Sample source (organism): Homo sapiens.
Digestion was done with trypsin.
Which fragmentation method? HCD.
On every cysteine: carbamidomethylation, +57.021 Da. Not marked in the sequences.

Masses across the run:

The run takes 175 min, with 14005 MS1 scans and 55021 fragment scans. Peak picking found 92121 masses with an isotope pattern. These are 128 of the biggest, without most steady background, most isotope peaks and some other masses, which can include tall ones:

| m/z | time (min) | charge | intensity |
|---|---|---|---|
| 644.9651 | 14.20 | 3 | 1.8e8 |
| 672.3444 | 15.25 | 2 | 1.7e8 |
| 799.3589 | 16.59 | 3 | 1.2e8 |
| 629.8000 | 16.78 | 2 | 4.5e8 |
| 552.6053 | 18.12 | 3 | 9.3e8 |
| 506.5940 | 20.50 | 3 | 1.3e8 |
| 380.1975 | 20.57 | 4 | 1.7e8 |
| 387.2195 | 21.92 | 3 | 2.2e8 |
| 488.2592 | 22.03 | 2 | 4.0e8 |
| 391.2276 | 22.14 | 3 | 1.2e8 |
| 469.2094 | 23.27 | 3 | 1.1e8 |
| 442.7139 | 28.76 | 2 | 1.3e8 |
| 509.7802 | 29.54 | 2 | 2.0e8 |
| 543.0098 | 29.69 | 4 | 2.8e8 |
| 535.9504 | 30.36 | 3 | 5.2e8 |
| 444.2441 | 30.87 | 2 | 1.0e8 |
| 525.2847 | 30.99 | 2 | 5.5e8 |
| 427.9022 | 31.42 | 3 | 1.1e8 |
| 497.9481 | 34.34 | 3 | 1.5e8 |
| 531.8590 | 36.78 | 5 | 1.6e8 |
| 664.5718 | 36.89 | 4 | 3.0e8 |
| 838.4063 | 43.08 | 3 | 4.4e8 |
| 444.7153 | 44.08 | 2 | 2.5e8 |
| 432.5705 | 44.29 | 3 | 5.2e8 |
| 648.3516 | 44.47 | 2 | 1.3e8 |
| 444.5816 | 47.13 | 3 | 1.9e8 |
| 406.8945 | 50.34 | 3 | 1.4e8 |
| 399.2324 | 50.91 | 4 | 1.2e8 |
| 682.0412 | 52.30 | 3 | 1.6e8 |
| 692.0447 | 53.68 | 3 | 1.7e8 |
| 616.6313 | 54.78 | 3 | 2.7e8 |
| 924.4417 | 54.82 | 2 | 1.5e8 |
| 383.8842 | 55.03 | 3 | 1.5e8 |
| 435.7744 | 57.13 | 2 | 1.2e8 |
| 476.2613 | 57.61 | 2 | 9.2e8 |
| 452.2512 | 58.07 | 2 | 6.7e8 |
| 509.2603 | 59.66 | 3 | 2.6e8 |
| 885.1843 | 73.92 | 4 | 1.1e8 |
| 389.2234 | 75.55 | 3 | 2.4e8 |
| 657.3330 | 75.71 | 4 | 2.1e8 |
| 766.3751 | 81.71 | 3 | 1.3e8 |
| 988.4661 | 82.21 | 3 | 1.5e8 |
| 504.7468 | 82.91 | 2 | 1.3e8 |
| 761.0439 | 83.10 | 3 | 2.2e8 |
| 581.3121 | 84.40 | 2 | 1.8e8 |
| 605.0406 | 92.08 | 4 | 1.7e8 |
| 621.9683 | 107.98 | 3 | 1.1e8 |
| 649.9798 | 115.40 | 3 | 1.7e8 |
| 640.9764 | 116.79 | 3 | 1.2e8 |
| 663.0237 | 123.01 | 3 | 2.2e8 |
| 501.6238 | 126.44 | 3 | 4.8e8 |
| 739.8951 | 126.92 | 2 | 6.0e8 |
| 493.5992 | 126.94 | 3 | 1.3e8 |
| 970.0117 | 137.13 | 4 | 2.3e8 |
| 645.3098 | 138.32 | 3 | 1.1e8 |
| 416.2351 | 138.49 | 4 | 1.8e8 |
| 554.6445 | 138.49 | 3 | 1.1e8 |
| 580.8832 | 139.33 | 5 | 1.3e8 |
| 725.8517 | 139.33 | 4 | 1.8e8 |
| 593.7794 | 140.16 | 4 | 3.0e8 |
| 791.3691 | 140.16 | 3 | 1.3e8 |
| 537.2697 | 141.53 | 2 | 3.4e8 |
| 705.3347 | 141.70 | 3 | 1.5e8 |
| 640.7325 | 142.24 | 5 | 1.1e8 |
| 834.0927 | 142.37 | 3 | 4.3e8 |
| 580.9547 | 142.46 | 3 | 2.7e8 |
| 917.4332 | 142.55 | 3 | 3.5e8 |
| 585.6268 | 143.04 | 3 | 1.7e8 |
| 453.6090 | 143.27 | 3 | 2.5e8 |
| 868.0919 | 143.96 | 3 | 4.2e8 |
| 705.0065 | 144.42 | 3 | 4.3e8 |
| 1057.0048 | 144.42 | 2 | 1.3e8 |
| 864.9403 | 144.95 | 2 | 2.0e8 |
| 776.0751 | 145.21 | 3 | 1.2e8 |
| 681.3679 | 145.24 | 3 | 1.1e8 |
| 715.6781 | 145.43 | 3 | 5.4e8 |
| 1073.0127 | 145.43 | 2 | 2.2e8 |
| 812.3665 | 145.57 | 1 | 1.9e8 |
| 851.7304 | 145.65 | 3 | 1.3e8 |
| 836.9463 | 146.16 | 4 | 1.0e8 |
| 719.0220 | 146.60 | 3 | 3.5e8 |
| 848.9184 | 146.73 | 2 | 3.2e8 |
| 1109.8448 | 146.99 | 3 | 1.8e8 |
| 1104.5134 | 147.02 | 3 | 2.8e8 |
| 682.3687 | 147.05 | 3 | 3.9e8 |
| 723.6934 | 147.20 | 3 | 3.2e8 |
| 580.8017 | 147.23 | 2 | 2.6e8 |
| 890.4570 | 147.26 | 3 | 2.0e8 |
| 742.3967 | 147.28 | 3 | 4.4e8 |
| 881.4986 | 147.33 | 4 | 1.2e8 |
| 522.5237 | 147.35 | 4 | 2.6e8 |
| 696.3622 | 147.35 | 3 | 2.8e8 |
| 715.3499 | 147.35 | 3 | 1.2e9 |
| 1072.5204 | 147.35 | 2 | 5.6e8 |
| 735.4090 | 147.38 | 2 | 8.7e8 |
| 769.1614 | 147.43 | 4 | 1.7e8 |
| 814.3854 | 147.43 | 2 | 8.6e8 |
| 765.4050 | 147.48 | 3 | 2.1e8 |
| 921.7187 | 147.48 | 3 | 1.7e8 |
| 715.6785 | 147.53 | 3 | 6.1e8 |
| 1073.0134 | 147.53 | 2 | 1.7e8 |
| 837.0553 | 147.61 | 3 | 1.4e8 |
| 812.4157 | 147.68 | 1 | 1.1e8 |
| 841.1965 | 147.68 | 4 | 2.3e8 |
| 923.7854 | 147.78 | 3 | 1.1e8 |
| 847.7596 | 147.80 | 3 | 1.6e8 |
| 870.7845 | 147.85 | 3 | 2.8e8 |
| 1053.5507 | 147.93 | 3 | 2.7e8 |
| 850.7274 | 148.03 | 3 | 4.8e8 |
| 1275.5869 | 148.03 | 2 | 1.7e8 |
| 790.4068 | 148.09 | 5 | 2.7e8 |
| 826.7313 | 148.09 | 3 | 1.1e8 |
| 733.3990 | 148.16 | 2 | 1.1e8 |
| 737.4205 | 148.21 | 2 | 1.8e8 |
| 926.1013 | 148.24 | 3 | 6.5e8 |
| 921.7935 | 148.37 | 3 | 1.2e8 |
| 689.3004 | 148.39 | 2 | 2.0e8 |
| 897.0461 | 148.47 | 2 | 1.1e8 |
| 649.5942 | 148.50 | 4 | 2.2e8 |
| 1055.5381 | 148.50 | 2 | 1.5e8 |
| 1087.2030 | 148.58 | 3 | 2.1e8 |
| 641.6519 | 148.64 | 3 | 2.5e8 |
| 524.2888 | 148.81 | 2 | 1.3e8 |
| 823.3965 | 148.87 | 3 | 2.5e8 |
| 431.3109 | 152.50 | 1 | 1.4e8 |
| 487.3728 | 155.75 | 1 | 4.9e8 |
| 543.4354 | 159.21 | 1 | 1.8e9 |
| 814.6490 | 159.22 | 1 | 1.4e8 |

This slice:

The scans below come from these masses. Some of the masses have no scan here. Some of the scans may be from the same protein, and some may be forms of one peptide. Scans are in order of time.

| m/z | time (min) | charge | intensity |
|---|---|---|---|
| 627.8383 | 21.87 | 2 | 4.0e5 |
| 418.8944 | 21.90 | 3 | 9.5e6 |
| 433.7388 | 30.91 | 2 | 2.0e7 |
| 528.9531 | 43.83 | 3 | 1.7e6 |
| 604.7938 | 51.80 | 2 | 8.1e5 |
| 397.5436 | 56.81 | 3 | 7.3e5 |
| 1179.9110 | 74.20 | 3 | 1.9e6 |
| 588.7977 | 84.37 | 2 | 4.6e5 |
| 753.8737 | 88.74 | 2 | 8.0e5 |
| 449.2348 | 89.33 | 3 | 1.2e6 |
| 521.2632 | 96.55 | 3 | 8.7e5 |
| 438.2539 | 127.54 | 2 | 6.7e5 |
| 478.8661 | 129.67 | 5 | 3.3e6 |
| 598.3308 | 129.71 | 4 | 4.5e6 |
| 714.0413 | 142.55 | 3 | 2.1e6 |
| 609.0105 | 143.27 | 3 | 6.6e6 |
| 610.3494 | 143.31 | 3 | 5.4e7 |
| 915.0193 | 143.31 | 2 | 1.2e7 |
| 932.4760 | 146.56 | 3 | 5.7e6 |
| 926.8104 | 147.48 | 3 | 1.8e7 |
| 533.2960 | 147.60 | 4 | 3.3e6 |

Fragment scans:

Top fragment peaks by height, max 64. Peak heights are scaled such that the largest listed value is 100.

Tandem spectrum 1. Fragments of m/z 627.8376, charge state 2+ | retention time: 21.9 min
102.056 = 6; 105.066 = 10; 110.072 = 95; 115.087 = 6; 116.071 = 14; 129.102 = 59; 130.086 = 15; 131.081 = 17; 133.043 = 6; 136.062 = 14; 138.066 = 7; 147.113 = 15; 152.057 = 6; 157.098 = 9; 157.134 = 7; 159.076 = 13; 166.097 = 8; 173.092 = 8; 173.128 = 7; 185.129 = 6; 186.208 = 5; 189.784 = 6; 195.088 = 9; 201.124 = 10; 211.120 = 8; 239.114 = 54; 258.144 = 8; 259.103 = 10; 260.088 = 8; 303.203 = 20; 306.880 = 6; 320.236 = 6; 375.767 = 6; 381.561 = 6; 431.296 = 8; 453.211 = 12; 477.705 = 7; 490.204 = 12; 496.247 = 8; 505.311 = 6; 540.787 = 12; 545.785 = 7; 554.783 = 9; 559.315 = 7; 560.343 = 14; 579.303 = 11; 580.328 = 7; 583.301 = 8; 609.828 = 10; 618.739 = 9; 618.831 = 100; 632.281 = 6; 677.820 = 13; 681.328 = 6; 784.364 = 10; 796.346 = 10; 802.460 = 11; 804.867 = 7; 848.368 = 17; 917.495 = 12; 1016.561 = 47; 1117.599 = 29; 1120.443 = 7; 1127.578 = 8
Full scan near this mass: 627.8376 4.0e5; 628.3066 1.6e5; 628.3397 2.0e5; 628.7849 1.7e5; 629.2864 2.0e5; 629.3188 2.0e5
Best candidate: HTVDIEEKGVK (99%)
Assigned peaks: prec-H2O++ at 618.831; immonium H at 110.072; y1-H2O at 129.102; b2 at 239.114; y9 at 1016.561; y10 at 1117.599; y3 at 303.203; y1 at 147.113; y1-NH3 at 130.086; y5 at 560.343; b4 at 453.211; y8 at 917.495; y7 at 802.460; internal TV at 201.124; internal GV at 157.098; b10++ at 554.783; internal EK at 258.144; y4 at 431.296; b9-H2O++ at 496.247; a2 at 211.120; internal TV-CO at 173.128; b10-H2O++ at 545.785; y10++ at 559.315; immonium E at 102.056

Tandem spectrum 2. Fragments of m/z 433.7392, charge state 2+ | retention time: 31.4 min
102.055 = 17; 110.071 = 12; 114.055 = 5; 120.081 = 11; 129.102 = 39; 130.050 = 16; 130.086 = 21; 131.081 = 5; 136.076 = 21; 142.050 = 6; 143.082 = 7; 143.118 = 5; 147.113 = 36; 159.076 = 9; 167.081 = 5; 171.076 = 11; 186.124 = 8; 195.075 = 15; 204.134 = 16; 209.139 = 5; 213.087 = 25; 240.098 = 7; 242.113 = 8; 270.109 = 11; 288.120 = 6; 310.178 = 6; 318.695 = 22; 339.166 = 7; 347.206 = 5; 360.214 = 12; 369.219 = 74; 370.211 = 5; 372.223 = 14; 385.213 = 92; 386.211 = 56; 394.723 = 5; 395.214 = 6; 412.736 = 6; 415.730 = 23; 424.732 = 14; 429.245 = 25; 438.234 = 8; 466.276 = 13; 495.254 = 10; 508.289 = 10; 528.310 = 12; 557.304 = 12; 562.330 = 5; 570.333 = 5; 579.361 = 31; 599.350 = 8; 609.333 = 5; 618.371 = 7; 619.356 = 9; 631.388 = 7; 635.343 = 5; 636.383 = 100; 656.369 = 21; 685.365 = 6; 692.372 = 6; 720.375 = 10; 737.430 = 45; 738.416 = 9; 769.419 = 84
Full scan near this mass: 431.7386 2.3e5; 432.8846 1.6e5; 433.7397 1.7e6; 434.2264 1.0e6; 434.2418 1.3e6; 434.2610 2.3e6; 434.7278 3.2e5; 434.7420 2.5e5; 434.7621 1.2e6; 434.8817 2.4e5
Best candidate: [+42.0106]-STGLRYK (99%)
Assigned peaks: y5 at 636.383; y6++ at 369.219; y6 at 737.430; y1-H2O at 129.102; y1 at 147.113; y4 at 579.361; b2-H2O at 213.087; y5++ at 318.695; y1-NH3 at 130.086; immonium Y at 136.076; a1 at 102.055; b1 at 130.050; prec-H2O++ at 424.732; y3 at 466.276; y6-H2O++ at 360.214; b5 at 557.304; b3-H2O at 270.109; b6 at 720.375; y5-NH3 at 619.356; internal TG at 159.076; a6 at 692.372; b3 at 288.120; y2 at 310.178; internal TG-CO at 131.081; y4-NH3 at 562.330

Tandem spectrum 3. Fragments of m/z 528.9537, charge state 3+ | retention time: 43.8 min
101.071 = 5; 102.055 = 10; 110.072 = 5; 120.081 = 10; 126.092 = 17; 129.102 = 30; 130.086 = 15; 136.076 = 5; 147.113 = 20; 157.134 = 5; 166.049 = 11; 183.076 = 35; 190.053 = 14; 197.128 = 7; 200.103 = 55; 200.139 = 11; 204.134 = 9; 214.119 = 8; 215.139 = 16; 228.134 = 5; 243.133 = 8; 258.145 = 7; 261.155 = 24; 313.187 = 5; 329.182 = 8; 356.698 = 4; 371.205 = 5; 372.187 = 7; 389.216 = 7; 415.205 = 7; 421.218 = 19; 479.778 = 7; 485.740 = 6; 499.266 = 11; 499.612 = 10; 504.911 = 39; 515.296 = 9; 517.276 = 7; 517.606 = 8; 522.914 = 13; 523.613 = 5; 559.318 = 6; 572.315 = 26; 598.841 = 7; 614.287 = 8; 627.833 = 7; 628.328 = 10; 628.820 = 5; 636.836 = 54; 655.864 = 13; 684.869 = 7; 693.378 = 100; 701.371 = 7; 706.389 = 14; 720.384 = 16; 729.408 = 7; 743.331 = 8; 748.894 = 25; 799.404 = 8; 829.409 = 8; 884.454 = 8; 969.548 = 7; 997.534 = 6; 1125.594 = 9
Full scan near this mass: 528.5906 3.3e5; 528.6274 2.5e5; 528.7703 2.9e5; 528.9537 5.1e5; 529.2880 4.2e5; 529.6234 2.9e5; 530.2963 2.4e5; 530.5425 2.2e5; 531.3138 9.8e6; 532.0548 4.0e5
Best candidate: AQLENASRVNIQGGK (99%)
Assigned peaks: y13++ at 693.378; b2 at 200.103; y12++ at 636.836; b2-NH3 at 183.076; y1-H2O at 129.102; y11++ at 572.315; y14-NH3++ at 748.894; y3 at 261.155; y1 at 147.113; internal LE-CO at 215.139; y1-NH3 at 130.086; internal NI-CO at 200.139; immonium E at 102.055; y12-NH3++ at 628.328; y10++ at 515.296; y2 at 204.134; internal VN at 214.119; internal LE at 243.133; y4 at 389.216; y9++ at 479.778; y12-H2O++ at 627.833; y13-NH3++ at 684.869; y4-NH3 at 372.187; b3 at 313.187; immonium Q at 101.071; y4-H2O at 371.205; internal NI at 228.134

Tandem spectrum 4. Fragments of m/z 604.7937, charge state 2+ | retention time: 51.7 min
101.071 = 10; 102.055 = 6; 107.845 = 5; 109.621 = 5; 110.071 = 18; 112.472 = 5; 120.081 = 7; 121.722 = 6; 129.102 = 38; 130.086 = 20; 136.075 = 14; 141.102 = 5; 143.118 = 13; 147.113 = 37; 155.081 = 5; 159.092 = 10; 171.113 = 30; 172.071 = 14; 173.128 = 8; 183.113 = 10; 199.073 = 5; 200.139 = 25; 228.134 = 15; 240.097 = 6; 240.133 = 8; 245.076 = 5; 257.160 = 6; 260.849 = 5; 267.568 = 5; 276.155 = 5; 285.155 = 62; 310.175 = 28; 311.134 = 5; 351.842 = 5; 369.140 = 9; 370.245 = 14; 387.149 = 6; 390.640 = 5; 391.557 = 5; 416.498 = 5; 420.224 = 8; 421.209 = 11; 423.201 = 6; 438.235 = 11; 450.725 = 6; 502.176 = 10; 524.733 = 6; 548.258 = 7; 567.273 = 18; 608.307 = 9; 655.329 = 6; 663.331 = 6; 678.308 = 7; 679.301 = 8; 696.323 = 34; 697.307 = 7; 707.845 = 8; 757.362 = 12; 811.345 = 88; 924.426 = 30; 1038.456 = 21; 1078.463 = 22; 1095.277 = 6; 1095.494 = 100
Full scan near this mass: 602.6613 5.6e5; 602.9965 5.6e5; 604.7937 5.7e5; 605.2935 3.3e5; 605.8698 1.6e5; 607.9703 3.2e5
Best candidate: IGNLDEEQYK (99%)
Assigned peaks: y9 at 1095.494; y6 at 811.345; b3 at 285.155; y1-H2O at 129.102; y1 at 147.113; y5 at 696.323; y7 at 924.426; b2 at 171.113; y2 at 310.175; internal NL-CO at 200.139; y9-NH3 at 1078.463; y1-NH3 at 130.086; y4 at 567.273; internal NL at 228.134; immonium Y at 136.075; internal GN at 172.071; a2 at 143.118; y3-NH3 at 421.209; y3 at 438.235; immonium Q at 101.071; internal DEEQ at 502.176; internal EEQ-H2O at 369.140; y5-NH3 at 679.301; y3-H2O at 420.224; y9++ at 548.258; y5-H2O at 678.308; internal EEQ at 387.149; a3 at 257.160; immonium E at 102.055; internal DE at 245.076

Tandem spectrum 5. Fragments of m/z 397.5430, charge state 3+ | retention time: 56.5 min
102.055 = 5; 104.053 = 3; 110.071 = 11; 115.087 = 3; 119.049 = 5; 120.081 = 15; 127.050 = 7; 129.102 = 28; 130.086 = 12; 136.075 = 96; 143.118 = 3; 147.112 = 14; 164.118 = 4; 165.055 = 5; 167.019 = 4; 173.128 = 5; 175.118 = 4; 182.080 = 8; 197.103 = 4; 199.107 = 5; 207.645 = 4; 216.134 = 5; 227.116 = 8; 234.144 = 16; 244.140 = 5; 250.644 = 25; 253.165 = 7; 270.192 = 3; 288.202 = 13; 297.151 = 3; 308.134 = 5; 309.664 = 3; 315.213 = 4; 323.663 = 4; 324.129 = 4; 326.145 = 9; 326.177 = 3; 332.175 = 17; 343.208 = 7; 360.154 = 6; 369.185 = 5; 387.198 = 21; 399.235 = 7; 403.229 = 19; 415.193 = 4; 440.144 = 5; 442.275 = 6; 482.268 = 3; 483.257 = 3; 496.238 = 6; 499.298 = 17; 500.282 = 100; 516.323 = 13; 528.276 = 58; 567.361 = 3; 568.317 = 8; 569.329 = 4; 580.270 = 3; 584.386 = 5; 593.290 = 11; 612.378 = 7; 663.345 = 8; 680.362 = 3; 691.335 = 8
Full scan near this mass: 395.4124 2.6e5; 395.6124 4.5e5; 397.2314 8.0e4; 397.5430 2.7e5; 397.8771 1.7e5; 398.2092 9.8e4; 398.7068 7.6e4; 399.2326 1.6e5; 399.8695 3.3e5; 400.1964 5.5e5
Best candidate: none found

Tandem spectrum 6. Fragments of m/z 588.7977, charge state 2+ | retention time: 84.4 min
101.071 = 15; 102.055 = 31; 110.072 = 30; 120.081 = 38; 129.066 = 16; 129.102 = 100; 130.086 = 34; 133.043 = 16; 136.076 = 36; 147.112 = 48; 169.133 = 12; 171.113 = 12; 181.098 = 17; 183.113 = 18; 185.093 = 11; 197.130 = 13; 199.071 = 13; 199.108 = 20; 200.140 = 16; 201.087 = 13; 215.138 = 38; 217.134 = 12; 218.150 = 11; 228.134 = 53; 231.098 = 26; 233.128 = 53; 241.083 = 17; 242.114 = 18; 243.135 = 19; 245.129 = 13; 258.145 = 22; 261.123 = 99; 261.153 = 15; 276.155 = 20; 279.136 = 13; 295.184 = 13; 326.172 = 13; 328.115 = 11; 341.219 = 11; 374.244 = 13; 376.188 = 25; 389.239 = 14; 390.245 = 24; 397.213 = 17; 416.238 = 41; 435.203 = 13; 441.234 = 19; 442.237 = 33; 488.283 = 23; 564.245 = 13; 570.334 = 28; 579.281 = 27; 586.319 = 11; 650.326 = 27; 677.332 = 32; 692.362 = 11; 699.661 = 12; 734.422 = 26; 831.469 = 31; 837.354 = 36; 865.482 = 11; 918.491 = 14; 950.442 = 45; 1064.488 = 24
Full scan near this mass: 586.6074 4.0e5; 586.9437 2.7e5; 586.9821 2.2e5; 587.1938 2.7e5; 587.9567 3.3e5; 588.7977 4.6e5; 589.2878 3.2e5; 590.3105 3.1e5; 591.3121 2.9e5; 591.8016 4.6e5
Best candidate: EESPFVNINK (99%)
Assigned peaks: y1-H2O at 129.102; y1 at 147.112; y7++ at 416.238; immonium F at 120.081; y1-NH3 at 130.086; a1 at 102.055; y7 at 831.469; y5-NH3 at 570.334; a2 at 231.098; y6 at 734.422; y4 at 488.283; b2-H2O at 241.083; y2 at 261.153; y8 at 918.491; y3 at 374.244; b3-H2O at 328.115
Another precursor seems to contribute: INLCLECQK (2+), giving b2 at 228.134; b3 at 341.219; y3 at 435.203; y4 at 564.245; y6 at 837.354; y7 at 950.442; y8 at 1064.488

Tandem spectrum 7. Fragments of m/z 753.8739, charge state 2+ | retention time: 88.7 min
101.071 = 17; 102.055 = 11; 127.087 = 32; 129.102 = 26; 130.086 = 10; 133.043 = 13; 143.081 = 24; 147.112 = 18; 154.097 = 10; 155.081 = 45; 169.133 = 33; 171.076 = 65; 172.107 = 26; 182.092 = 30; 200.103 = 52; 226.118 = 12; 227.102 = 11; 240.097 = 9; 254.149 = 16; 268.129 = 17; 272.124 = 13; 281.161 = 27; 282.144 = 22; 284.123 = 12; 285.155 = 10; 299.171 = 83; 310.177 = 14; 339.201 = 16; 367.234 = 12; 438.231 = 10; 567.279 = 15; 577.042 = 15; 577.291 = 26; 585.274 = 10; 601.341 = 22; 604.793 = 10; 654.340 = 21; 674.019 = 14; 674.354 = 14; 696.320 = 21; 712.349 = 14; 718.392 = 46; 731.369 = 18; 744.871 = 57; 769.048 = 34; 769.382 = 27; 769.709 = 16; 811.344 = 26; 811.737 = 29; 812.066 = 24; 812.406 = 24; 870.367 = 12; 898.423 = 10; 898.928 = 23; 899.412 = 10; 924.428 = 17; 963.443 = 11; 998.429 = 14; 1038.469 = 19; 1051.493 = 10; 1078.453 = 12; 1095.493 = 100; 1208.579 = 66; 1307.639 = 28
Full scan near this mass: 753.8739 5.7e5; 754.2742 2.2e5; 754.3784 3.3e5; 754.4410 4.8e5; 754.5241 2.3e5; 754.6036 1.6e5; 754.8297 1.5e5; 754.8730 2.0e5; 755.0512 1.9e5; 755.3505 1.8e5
Compared with scan 4, the neutral mass is about 298.16 Da heavier. Recurring here: scan 4's y1, y2, y3, y4, y5, y6, y7 and y9.
Best candidate: QAVIGNLDEEQYK (99%)
Assigned peaks: y9 at 1095.493; b3 at 299.171; y10 at 1208.579; prec-H2O++ at 744.871; b2 at 200.103; b2-H2O at 182.092; y11 at 1307.639; b3-H2O at 281.161; y1-H2O at 129.102; y6 at 811.344; a2 at 172.107; b3-NH3 at 282.144; y5 at 696.320; y8 at 1038.469; y1 at 147.112; a1 at 101.071; y7 at 924.428; y4 at 567.279; y2 at 310.177; y9-NH3 at 1078.453; immonium E at 102.055; y3 at 438.231; y1-NH3 at 130.086; b10-H2O at 1051.493; y10++ at 604.793; internal IGN at 285.155

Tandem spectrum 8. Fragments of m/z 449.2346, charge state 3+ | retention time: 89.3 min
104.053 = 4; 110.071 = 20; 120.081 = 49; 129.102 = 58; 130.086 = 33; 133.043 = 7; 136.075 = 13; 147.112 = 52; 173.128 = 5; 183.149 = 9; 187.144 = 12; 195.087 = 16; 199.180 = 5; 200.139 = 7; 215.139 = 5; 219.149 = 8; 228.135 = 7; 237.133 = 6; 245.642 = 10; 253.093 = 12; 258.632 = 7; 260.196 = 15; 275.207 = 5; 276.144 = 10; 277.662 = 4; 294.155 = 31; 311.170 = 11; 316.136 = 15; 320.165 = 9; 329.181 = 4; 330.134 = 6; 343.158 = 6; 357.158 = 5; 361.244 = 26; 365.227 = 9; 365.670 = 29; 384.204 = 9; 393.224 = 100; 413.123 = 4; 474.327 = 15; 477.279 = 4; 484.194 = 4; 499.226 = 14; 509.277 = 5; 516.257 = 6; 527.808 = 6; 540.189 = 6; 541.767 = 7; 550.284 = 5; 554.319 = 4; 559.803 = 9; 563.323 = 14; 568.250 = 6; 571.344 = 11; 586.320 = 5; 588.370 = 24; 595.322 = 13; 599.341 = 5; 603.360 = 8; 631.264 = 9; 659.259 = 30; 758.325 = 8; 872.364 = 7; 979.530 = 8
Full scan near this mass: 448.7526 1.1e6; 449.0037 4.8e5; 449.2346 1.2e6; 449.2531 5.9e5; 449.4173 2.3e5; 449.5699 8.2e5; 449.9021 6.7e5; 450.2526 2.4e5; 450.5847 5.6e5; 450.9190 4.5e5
Best candidate: FVHDCVNITIK (99%)
Assigned peaks: y1-H2O at 129.102; y1 at 147.112; immonium F at 120.081; y1-NH3 at 130.086; b5 at 659.259; y3 at 361.244; y5 at 588.370; immonium H at 110.071; y4 at 474.327; y2 at 260.196; b4 at 499.226; internal NIT-H2O at 311.170; y5-NH3 at 571.344; b3 at 384.204; a5 at 631.264; a2 at 219.149; b6 at 758.325; b7 at 872.364; immonium C(cam) at 133.043; y9-NH3++ at 541.767; b5++ at 330.134; y9++ at 550.284; internal NIT at 329.181; internal HDC at 413.123

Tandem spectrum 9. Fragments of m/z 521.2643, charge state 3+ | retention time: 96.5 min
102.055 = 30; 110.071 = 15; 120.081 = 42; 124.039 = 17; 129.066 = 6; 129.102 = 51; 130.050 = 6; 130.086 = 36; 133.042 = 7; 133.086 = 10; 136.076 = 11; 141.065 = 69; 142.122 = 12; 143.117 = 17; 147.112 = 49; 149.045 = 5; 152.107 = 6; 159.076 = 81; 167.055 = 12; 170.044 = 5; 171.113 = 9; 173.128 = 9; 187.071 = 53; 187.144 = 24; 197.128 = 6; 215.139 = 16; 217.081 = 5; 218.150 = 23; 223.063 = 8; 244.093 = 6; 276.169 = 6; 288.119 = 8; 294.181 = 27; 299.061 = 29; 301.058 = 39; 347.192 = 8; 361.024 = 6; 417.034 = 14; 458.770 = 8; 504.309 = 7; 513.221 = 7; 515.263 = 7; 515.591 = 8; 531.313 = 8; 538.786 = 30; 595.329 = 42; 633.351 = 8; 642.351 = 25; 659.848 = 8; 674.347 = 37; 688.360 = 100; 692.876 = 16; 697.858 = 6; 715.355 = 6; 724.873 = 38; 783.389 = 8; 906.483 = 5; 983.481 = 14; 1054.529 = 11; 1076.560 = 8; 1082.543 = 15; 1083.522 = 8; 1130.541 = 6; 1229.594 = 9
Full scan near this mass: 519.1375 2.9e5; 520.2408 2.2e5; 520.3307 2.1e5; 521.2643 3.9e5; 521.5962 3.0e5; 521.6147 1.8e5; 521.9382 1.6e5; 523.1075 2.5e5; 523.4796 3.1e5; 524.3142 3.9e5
Best candidate: GEGEICVRGPNVFK (99%)
Assigned peaks: y12++ at 688.360; a2 at 159.076; b2 at 187.071; y1-H2O at 129.102; y1 at 147.112; y10++ at 595.329; immonium F at 120.081; y1-NH3 at 130.086; y9++ at 538.786; immonium E at 102.055; y2 at 294.181; y11++ at 659.848; prec-NH3+++ at 515.591; y8++ at 458.770; y9 at 1076.560; prec-H2O+++ at 515.263; immonium C(cam) at 133.042; b3 at 244.093; y2-H2O at 276.169; y3++ at 197.128

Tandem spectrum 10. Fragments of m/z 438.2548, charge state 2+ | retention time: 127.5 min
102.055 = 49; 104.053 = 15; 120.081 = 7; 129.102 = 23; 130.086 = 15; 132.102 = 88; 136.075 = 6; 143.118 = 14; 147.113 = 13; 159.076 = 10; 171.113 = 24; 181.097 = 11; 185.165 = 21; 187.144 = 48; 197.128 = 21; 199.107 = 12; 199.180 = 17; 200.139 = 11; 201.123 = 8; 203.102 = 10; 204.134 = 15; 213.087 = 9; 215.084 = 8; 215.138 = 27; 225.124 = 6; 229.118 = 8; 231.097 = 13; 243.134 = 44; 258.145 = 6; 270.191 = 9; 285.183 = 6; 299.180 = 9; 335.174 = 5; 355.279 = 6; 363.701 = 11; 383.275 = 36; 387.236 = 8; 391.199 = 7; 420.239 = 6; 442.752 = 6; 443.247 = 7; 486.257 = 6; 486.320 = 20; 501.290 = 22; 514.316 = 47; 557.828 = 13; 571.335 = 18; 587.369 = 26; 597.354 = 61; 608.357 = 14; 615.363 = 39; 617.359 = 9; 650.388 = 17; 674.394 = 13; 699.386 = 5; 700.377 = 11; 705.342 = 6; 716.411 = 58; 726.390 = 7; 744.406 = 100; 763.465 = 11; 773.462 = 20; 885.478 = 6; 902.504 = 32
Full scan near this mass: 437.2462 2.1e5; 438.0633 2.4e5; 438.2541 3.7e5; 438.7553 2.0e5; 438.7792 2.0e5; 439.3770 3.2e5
Best candidate: RLLMTEL (98%)
Assigned peaks: b6 at 744.406; y1 at 132.102; b5-H2O at 597.354; a6 at 716.411; immonium E at 102.055; b4 at 514.316; y2-H2O at 243.134; b5 at 615.363; b3 at 383.275; a5 at 587.369; a4 at 486.320; immonium M at 104.053; b6-H2O++ at 363.701; b2 at 270.191; b5-H2O++ at 299.180; b6-H2O at 726.390; a3 at 355.279

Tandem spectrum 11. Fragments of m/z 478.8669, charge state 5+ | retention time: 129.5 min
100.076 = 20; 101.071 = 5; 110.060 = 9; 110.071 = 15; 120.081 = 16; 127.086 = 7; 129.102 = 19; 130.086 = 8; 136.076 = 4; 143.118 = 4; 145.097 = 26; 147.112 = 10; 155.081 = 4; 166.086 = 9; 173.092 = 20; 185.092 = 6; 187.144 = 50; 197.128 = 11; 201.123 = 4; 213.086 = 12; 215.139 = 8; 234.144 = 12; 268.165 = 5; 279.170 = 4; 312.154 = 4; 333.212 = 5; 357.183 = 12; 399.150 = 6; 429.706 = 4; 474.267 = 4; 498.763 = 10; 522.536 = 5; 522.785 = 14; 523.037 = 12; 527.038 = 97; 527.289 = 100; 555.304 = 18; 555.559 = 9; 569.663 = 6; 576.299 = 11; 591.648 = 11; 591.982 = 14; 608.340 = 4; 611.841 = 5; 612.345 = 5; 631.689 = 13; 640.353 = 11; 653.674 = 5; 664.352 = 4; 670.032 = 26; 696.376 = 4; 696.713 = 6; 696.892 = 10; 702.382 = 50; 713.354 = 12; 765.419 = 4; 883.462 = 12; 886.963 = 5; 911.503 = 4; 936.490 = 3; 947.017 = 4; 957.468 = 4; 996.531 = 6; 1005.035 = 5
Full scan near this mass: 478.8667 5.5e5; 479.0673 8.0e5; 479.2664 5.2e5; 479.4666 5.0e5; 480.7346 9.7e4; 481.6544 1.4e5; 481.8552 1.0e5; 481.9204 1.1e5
Best candidate: ATLPDADKERLAILGIHNEVSK (99%)
Assigned peaks: y19+++ at 702.382; a2 at 145.097; y18+++ at 670.032; b2 at 173.092; y1-H2O at 129.102; immonium H at 110.071; y17+++ at 631.689; y2 at 234.144; y6++ at 357.183; y6 at 713.354; y8 at 883.462; y5 at 576.299; y1 at 147.112; y1-NH3 at 130.086; y15+++ at 569.663; internal PDAD at 399.150; y9 at 996.531; b3-H2O at 268.165; y3 at 333.212; b2-H2O at 155.081; y17++ at 947.017; y16++ at 911.503

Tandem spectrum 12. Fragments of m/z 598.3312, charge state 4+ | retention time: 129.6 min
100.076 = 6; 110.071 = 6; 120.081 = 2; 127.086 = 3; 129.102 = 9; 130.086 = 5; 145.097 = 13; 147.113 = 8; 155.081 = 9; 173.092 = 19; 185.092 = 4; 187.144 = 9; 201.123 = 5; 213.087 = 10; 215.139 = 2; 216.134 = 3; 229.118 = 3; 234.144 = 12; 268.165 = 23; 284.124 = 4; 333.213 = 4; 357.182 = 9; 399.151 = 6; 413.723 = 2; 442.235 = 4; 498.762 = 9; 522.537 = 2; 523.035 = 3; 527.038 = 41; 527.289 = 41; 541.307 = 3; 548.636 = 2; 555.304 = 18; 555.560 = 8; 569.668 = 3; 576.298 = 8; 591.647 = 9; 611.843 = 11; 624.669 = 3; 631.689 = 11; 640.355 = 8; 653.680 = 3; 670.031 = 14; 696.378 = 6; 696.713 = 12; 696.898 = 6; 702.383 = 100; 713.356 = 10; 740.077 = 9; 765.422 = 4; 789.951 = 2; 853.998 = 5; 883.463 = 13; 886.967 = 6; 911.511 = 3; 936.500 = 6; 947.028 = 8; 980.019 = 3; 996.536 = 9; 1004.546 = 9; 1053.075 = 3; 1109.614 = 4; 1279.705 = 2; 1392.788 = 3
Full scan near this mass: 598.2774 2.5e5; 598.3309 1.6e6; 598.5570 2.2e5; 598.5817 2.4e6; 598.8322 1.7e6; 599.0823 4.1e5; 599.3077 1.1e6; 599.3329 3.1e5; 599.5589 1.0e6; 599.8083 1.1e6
Same neutral mass as scan 11, at another charge and at about the same time. The peaks in common include that scan's y6++, y8, y15+++, y16++, y17++, y17+++, y18+++ and y19+++.
Best candidate: ATLPDADKERLAILGIHNEVSK (99%)
Assigned peaks: y19+++ at 702.383; y19++++ at 527.038; y19++++ isotope at 527.289; b3-H2O at 268.165; b2 at 173.092; y18+++ at 670.031; y8 at 883.463; a2 at 145.097; y2 at 234.144; y17+++ at 631.689; y6 at 713.356; internal PD at 213.087; y20+++ at 740.077; y1-H2O at 129.102; y6++ at 357.182; b2-H2O at 155.081; y18++ at 1004.546; internal TL-CO at 187.144; y5 at 576.298; y17++ at 947.028; y1 at 147.113; immonium H at 110.071; internal PDAD at 399.151; y15++ at 853.998; y1-NH3 at 130.086; internal EV-CO at 201.123; internal PD-CO at 185.092; y8++ at 442.235; y3 at 333.213; internal PDA at 284.124; y2-H2O at 216.134; y15+++ at 569.668; y19++ at 1053.075; y16++ at 911.511; internal EV at 229.118; y14++ at 789.951; internal TL at 215.139; y7++ at 413.723

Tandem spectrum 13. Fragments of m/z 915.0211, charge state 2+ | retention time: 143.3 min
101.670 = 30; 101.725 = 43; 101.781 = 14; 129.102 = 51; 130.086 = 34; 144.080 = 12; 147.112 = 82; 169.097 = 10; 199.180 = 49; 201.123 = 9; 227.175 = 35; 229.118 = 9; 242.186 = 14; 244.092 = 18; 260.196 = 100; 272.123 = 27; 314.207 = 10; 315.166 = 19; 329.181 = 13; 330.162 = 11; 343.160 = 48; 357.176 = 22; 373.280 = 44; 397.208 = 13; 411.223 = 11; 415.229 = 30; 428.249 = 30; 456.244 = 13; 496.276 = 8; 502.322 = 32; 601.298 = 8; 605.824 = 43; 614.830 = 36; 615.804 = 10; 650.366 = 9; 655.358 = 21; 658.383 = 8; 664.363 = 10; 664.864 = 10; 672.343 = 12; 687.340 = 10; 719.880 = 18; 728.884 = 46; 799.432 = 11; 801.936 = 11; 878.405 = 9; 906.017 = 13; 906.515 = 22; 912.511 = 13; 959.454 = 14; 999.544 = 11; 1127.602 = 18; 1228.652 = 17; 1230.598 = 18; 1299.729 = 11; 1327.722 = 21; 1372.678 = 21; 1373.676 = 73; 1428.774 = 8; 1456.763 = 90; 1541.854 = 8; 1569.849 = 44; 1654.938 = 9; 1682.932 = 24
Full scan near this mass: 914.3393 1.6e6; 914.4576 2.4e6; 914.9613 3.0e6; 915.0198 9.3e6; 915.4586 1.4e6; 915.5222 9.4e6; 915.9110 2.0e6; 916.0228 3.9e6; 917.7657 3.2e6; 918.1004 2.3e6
Best candidate: LLSAEERISQTVEILK (99%)
Assigned peaks: y2 at 260.196; b13 at 1456.763; y1 at 147.112; y1-H2O at 129.102; a2 at 199.180; b13++ at 728.884; y3 at 373.280; b14 at 1569.849; b11-H2O++ at 605.824; b11++ at 614.830; b2 at 227.175; y1-NH3 at 130.086; y4 at 502.322; b15 at 1682.932; prec-NH3++ at 906.515; b12 at 1327.722; b12-H2O++ at 655.358; b13-H2O++ at 719.880; b10 at 1127.602; b11 at 1228.652; y2-H2O at 242.186; b8 at 912.511; internal ISQ at 329.181; prec-H2O++ at 906.017; b9 at 999.544; y14++ at 801.936; b7 at 799.432; a12 at 1299.729; b12++ isotope at 664.864; b12++ at 664.363; b3 at 314.207; internal LS at 201.123; internal VE at 229.118; a15 at 1654.938; y11++ at 658.383; b5-H2O at 496.276; a13 at 1428.774; a14 at 1541.854

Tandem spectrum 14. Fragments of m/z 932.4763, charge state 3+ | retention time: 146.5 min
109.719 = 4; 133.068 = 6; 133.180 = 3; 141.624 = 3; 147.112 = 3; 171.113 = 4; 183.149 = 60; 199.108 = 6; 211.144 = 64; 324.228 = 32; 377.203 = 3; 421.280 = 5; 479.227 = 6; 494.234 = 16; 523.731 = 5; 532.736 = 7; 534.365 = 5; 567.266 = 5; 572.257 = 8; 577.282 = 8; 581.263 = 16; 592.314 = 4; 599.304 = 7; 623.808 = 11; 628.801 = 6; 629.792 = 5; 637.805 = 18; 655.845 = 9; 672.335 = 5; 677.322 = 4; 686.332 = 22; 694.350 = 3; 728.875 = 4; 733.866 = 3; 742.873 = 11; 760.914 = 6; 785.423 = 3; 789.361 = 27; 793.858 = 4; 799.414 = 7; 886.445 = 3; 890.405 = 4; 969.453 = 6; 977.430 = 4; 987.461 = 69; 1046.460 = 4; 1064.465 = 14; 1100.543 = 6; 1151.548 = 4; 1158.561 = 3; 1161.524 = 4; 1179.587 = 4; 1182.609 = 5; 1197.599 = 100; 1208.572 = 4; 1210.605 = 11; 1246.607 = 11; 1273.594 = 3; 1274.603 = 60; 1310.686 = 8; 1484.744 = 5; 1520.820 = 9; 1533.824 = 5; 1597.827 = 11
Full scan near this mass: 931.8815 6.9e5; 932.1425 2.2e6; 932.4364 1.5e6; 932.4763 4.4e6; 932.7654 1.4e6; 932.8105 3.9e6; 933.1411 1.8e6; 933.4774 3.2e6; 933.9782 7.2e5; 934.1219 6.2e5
Best candidate: LTQDSRM[+15.9949]ESPIPILPLPTPDAETEK selected as M+1 (99%)
Assigned peaks: y11 at 1197.599; y9 at 987.461; internal PI at 211.144; b11 at 1274.603; internal PI-CO at 183.149; internal IPI at 324.228; y7 at 789.361; b12++ at 686.332; b11++ at 637.805; b10++ at 581.263; y9++ at 494.234; b9 at 1064.465; b13++ at 742.873; b11-CH4SO at 1210.605; b14 at 1597.827; a11 at 1246.607; y14 at 1520.820; y12++ at 655.845; y12 at 1310.686; b10-H2O++ at 572.257; y5 at 577.282; y11++ at 599.304; b9++ at 532.736; b14++ at 799.414; b11-H2O++ at 628.801; internal PT at 199.108; y10 at 1100.543; y9-H2O at 969.453; y14++ at 760.914; b13 at 1484.744; internal PIPI at 421.280; internal PIPIL at 534.365; b9-H2O++ at 523.731; b14-CH4SO at 1533.824; b10 at 1161.524; b9-H2O at 1046.460; y8 at 890.405; b8 at 977.430; y11-H2O at 1179.587; internal PT-CO at 171.113; b12-H2O++ at 677.322; b13-H2O++ at 733.866; y1 at 147.112; y3 at 377.203

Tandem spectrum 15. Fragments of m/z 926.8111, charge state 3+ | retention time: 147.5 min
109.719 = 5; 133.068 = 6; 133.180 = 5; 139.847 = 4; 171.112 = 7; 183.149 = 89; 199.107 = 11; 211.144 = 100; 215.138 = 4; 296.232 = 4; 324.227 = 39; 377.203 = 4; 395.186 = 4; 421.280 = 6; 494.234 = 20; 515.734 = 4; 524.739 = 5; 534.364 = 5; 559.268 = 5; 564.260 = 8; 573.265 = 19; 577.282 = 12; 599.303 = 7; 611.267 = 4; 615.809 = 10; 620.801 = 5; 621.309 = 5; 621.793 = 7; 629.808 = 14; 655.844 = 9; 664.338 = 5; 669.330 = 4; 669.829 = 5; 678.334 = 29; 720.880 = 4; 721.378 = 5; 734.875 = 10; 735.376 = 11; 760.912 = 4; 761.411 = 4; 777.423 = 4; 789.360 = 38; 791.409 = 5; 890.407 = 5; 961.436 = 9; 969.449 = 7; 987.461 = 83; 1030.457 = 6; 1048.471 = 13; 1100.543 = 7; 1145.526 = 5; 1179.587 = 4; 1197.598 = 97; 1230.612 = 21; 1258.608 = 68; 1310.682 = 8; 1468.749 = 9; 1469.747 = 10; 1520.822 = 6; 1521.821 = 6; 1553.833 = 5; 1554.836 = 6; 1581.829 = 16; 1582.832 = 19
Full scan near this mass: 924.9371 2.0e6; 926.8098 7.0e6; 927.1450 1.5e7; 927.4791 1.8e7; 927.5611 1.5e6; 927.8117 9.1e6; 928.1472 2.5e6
Best candidate: LTQDSRMESPIPILPLPTPDAETEK (99%)
Assigned peaks: internal PI at 211.144; y11 at 1197.598; internal PI-CO at 183.149; y9 at 987.461; b11 at 1258.608; internal IPI at 324.227; y7 at 789.360; b12++ at 678.334; a11 at 1230.612; y9++ at 494.234; b14 isotope at 1582.832; b10++ at 573.265; b14 at 1581.829; b11++ at 629.808; b9 at 1048.471; y5 at 577.282; internal PT at 199.107; b13++ isotope at 735.376; b13++ at 734.875; b13 isotope at 1469.747; b13 at 1468.749; y12++ at 655.844; b8 at 961.436; y12 at 1310.682; b10-H2O++ at 564.260; y10 at 1100.543; internal PT-CO at 171.112; y11++ at 599.303; y9-H2O at 969.449; internal PIPI at 421.280; y14 isotope at 1521.821; a14 isotope at 1554.836; b9-H2O at 1030.457; y14 at 1520.822; b10 at 1145.526; internal PIPIL at 534.364; a14 at 1553.833; y8 at 890.407; y5-H2O at 559.268; b9++ at 524.739; b12-H2O++ isotope at 669.829; b11-H2O++ at 620.801; b2 at 215.138; y14++ isotope at 761.411; b12-H2O++ at 669.330; y11-H2O at 1179.587; internal PTPDAE at 611.267; b9-H2O++ at 515.734; y7++ at 395.186; y14++ at 760.912; y3 at 377.203

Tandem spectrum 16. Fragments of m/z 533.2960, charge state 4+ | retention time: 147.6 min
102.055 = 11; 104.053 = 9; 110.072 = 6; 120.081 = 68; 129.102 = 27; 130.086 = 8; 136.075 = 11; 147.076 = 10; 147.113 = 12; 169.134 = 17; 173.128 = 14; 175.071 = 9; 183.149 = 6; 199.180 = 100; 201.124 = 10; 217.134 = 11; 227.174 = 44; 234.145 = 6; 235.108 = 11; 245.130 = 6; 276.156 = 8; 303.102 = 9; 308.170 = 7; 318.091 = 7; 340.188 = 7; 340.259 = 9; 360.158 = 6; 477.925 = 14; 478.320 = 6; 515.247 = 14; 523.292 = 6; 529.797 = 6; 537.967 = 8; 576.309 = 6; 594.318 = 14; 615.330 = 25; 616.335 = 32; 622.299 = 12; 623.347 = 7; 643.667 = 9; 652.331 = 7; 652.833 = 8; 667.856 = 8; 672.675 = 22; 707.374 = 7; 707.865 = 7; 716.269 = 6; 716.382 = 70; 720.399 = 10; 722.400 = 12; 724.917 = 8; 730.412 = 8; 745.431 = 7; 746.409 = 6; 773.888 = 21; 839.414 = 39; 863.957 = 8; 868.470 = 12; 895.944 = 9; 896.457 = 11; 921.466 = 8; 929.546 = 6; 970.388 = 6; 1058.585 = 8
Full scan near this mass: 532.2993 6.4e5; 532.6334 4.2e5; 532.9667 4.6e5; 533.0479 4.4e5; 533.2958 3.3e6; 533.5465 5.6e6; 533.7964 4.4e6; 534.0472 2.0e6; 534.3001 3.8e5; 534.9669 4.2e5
Best candidate: LIILMDPFEEALKERGQK (99%)
Assigned peaks: a2 at 199.180; y12++ at 716.382; immonium F at 120.081; b2 at 227.174; y14++ at 839.414; y1-H2O at 129.102; y13++ at 773.888; y12+++ at 477.925; y10++ at 594.318; y1 at 147.113; internal LM-CO at 217.134; immonium E at 102.055; immonium M at 104.053; y15++ at 895.944; b3 at 340.259; y1-NH3 at 130.086; y9 at 1058.585; y11++ at 667.856; y12-H2O++ at 707.374; y12-NH3++ at 707.865; y6 at 745.431; internal LM at 245.130; y9++ at 529.797; y8 at 929.546; internal LMD at 360.158

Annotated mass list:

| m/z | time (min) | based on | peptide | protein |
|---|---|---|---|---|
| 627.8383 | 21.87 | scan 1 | HTVDIEEKGVK | SEPTIN5 |
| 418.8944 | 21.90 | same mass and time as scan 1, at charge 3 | HTVDIEEKGVK | SEPTIN5 |
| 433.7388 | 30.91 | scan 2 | [+42.0106]-STGLRYK | SEPTIN5 |
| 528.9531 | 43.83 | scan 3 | AQLENASRVNIQGGK | EPB41L4B |
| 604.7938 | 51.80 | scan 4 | IGNLDEEQYK | KIAA0513 |
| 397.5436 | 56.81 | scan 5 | unlabelled | - |
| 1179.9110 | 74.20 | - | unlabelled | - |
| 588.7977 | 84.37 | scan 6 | EESPFVNINK | EPB41L4B |
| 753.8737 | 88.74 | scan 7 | QAVIGNLDEEQYK | KIAA0513 |
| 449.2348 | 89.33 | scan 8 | FVHDCVNITIK | PRNP |
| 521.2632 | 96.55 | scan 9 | GEGEICVRGPNVFK | ACSL6 |
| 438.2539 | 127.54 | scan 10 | RLLMTEL | EPB41L4B |
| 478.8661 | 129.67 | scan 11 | ATLPDADKERLAILGIHNEVSK | ACTN1 |
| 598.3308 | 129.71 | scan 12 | ATLPDADKERLAILGIHNEVSK | ACTN1 |
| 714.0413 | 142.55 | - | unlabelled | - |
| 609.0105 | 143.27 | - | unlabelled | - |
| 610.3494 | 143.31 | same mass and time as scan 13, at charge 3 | LLSAEERISQTVEILK | SEPTIN5 |
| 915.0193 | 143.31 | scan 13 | LLSAEERISQTVEILK | SEPTIN5 |
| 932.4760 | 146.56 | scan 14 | LTQDSRM[+15.9949]ESPIPILPLPTPDAETEK selected as M+1 | SEPTIN5 |
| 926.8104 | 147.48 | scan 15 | LTQDSRMESPIPILPLPTPDAETEK | SEPTIN5 |
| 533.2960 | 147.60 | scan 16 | LIILMDPFEEALKERGQK | ACSL6 |

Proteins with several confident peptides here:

- Scans 1, 2, 13, 14 and 15: 4 peptides of Septin-5 (SEPTIN5, Q99719). These scans cover residues 2-8, 75-101 and 319-343 of its 369 residues.
- Scans 3, 6 and 10: 3 peptides of Band 4.1-like protein 4B (EPB41L4B, Q9H329). These scans cover residues 615-639 and 894-900 of its 900 residues.
- Scans 4 and 7: 2 peptides of Uncharacterized protein KIAA0513 (KIAA0513, O60268). These scans cover residues 387-399 of its 411 residues.
- Scans 9 and 16: 2 peptides of Long-chain-fatty-acid--CoA ligase 6 (ACSL6, Q9UKU0). These scans cover residues 223-240 and 504-517 of its 697 residues.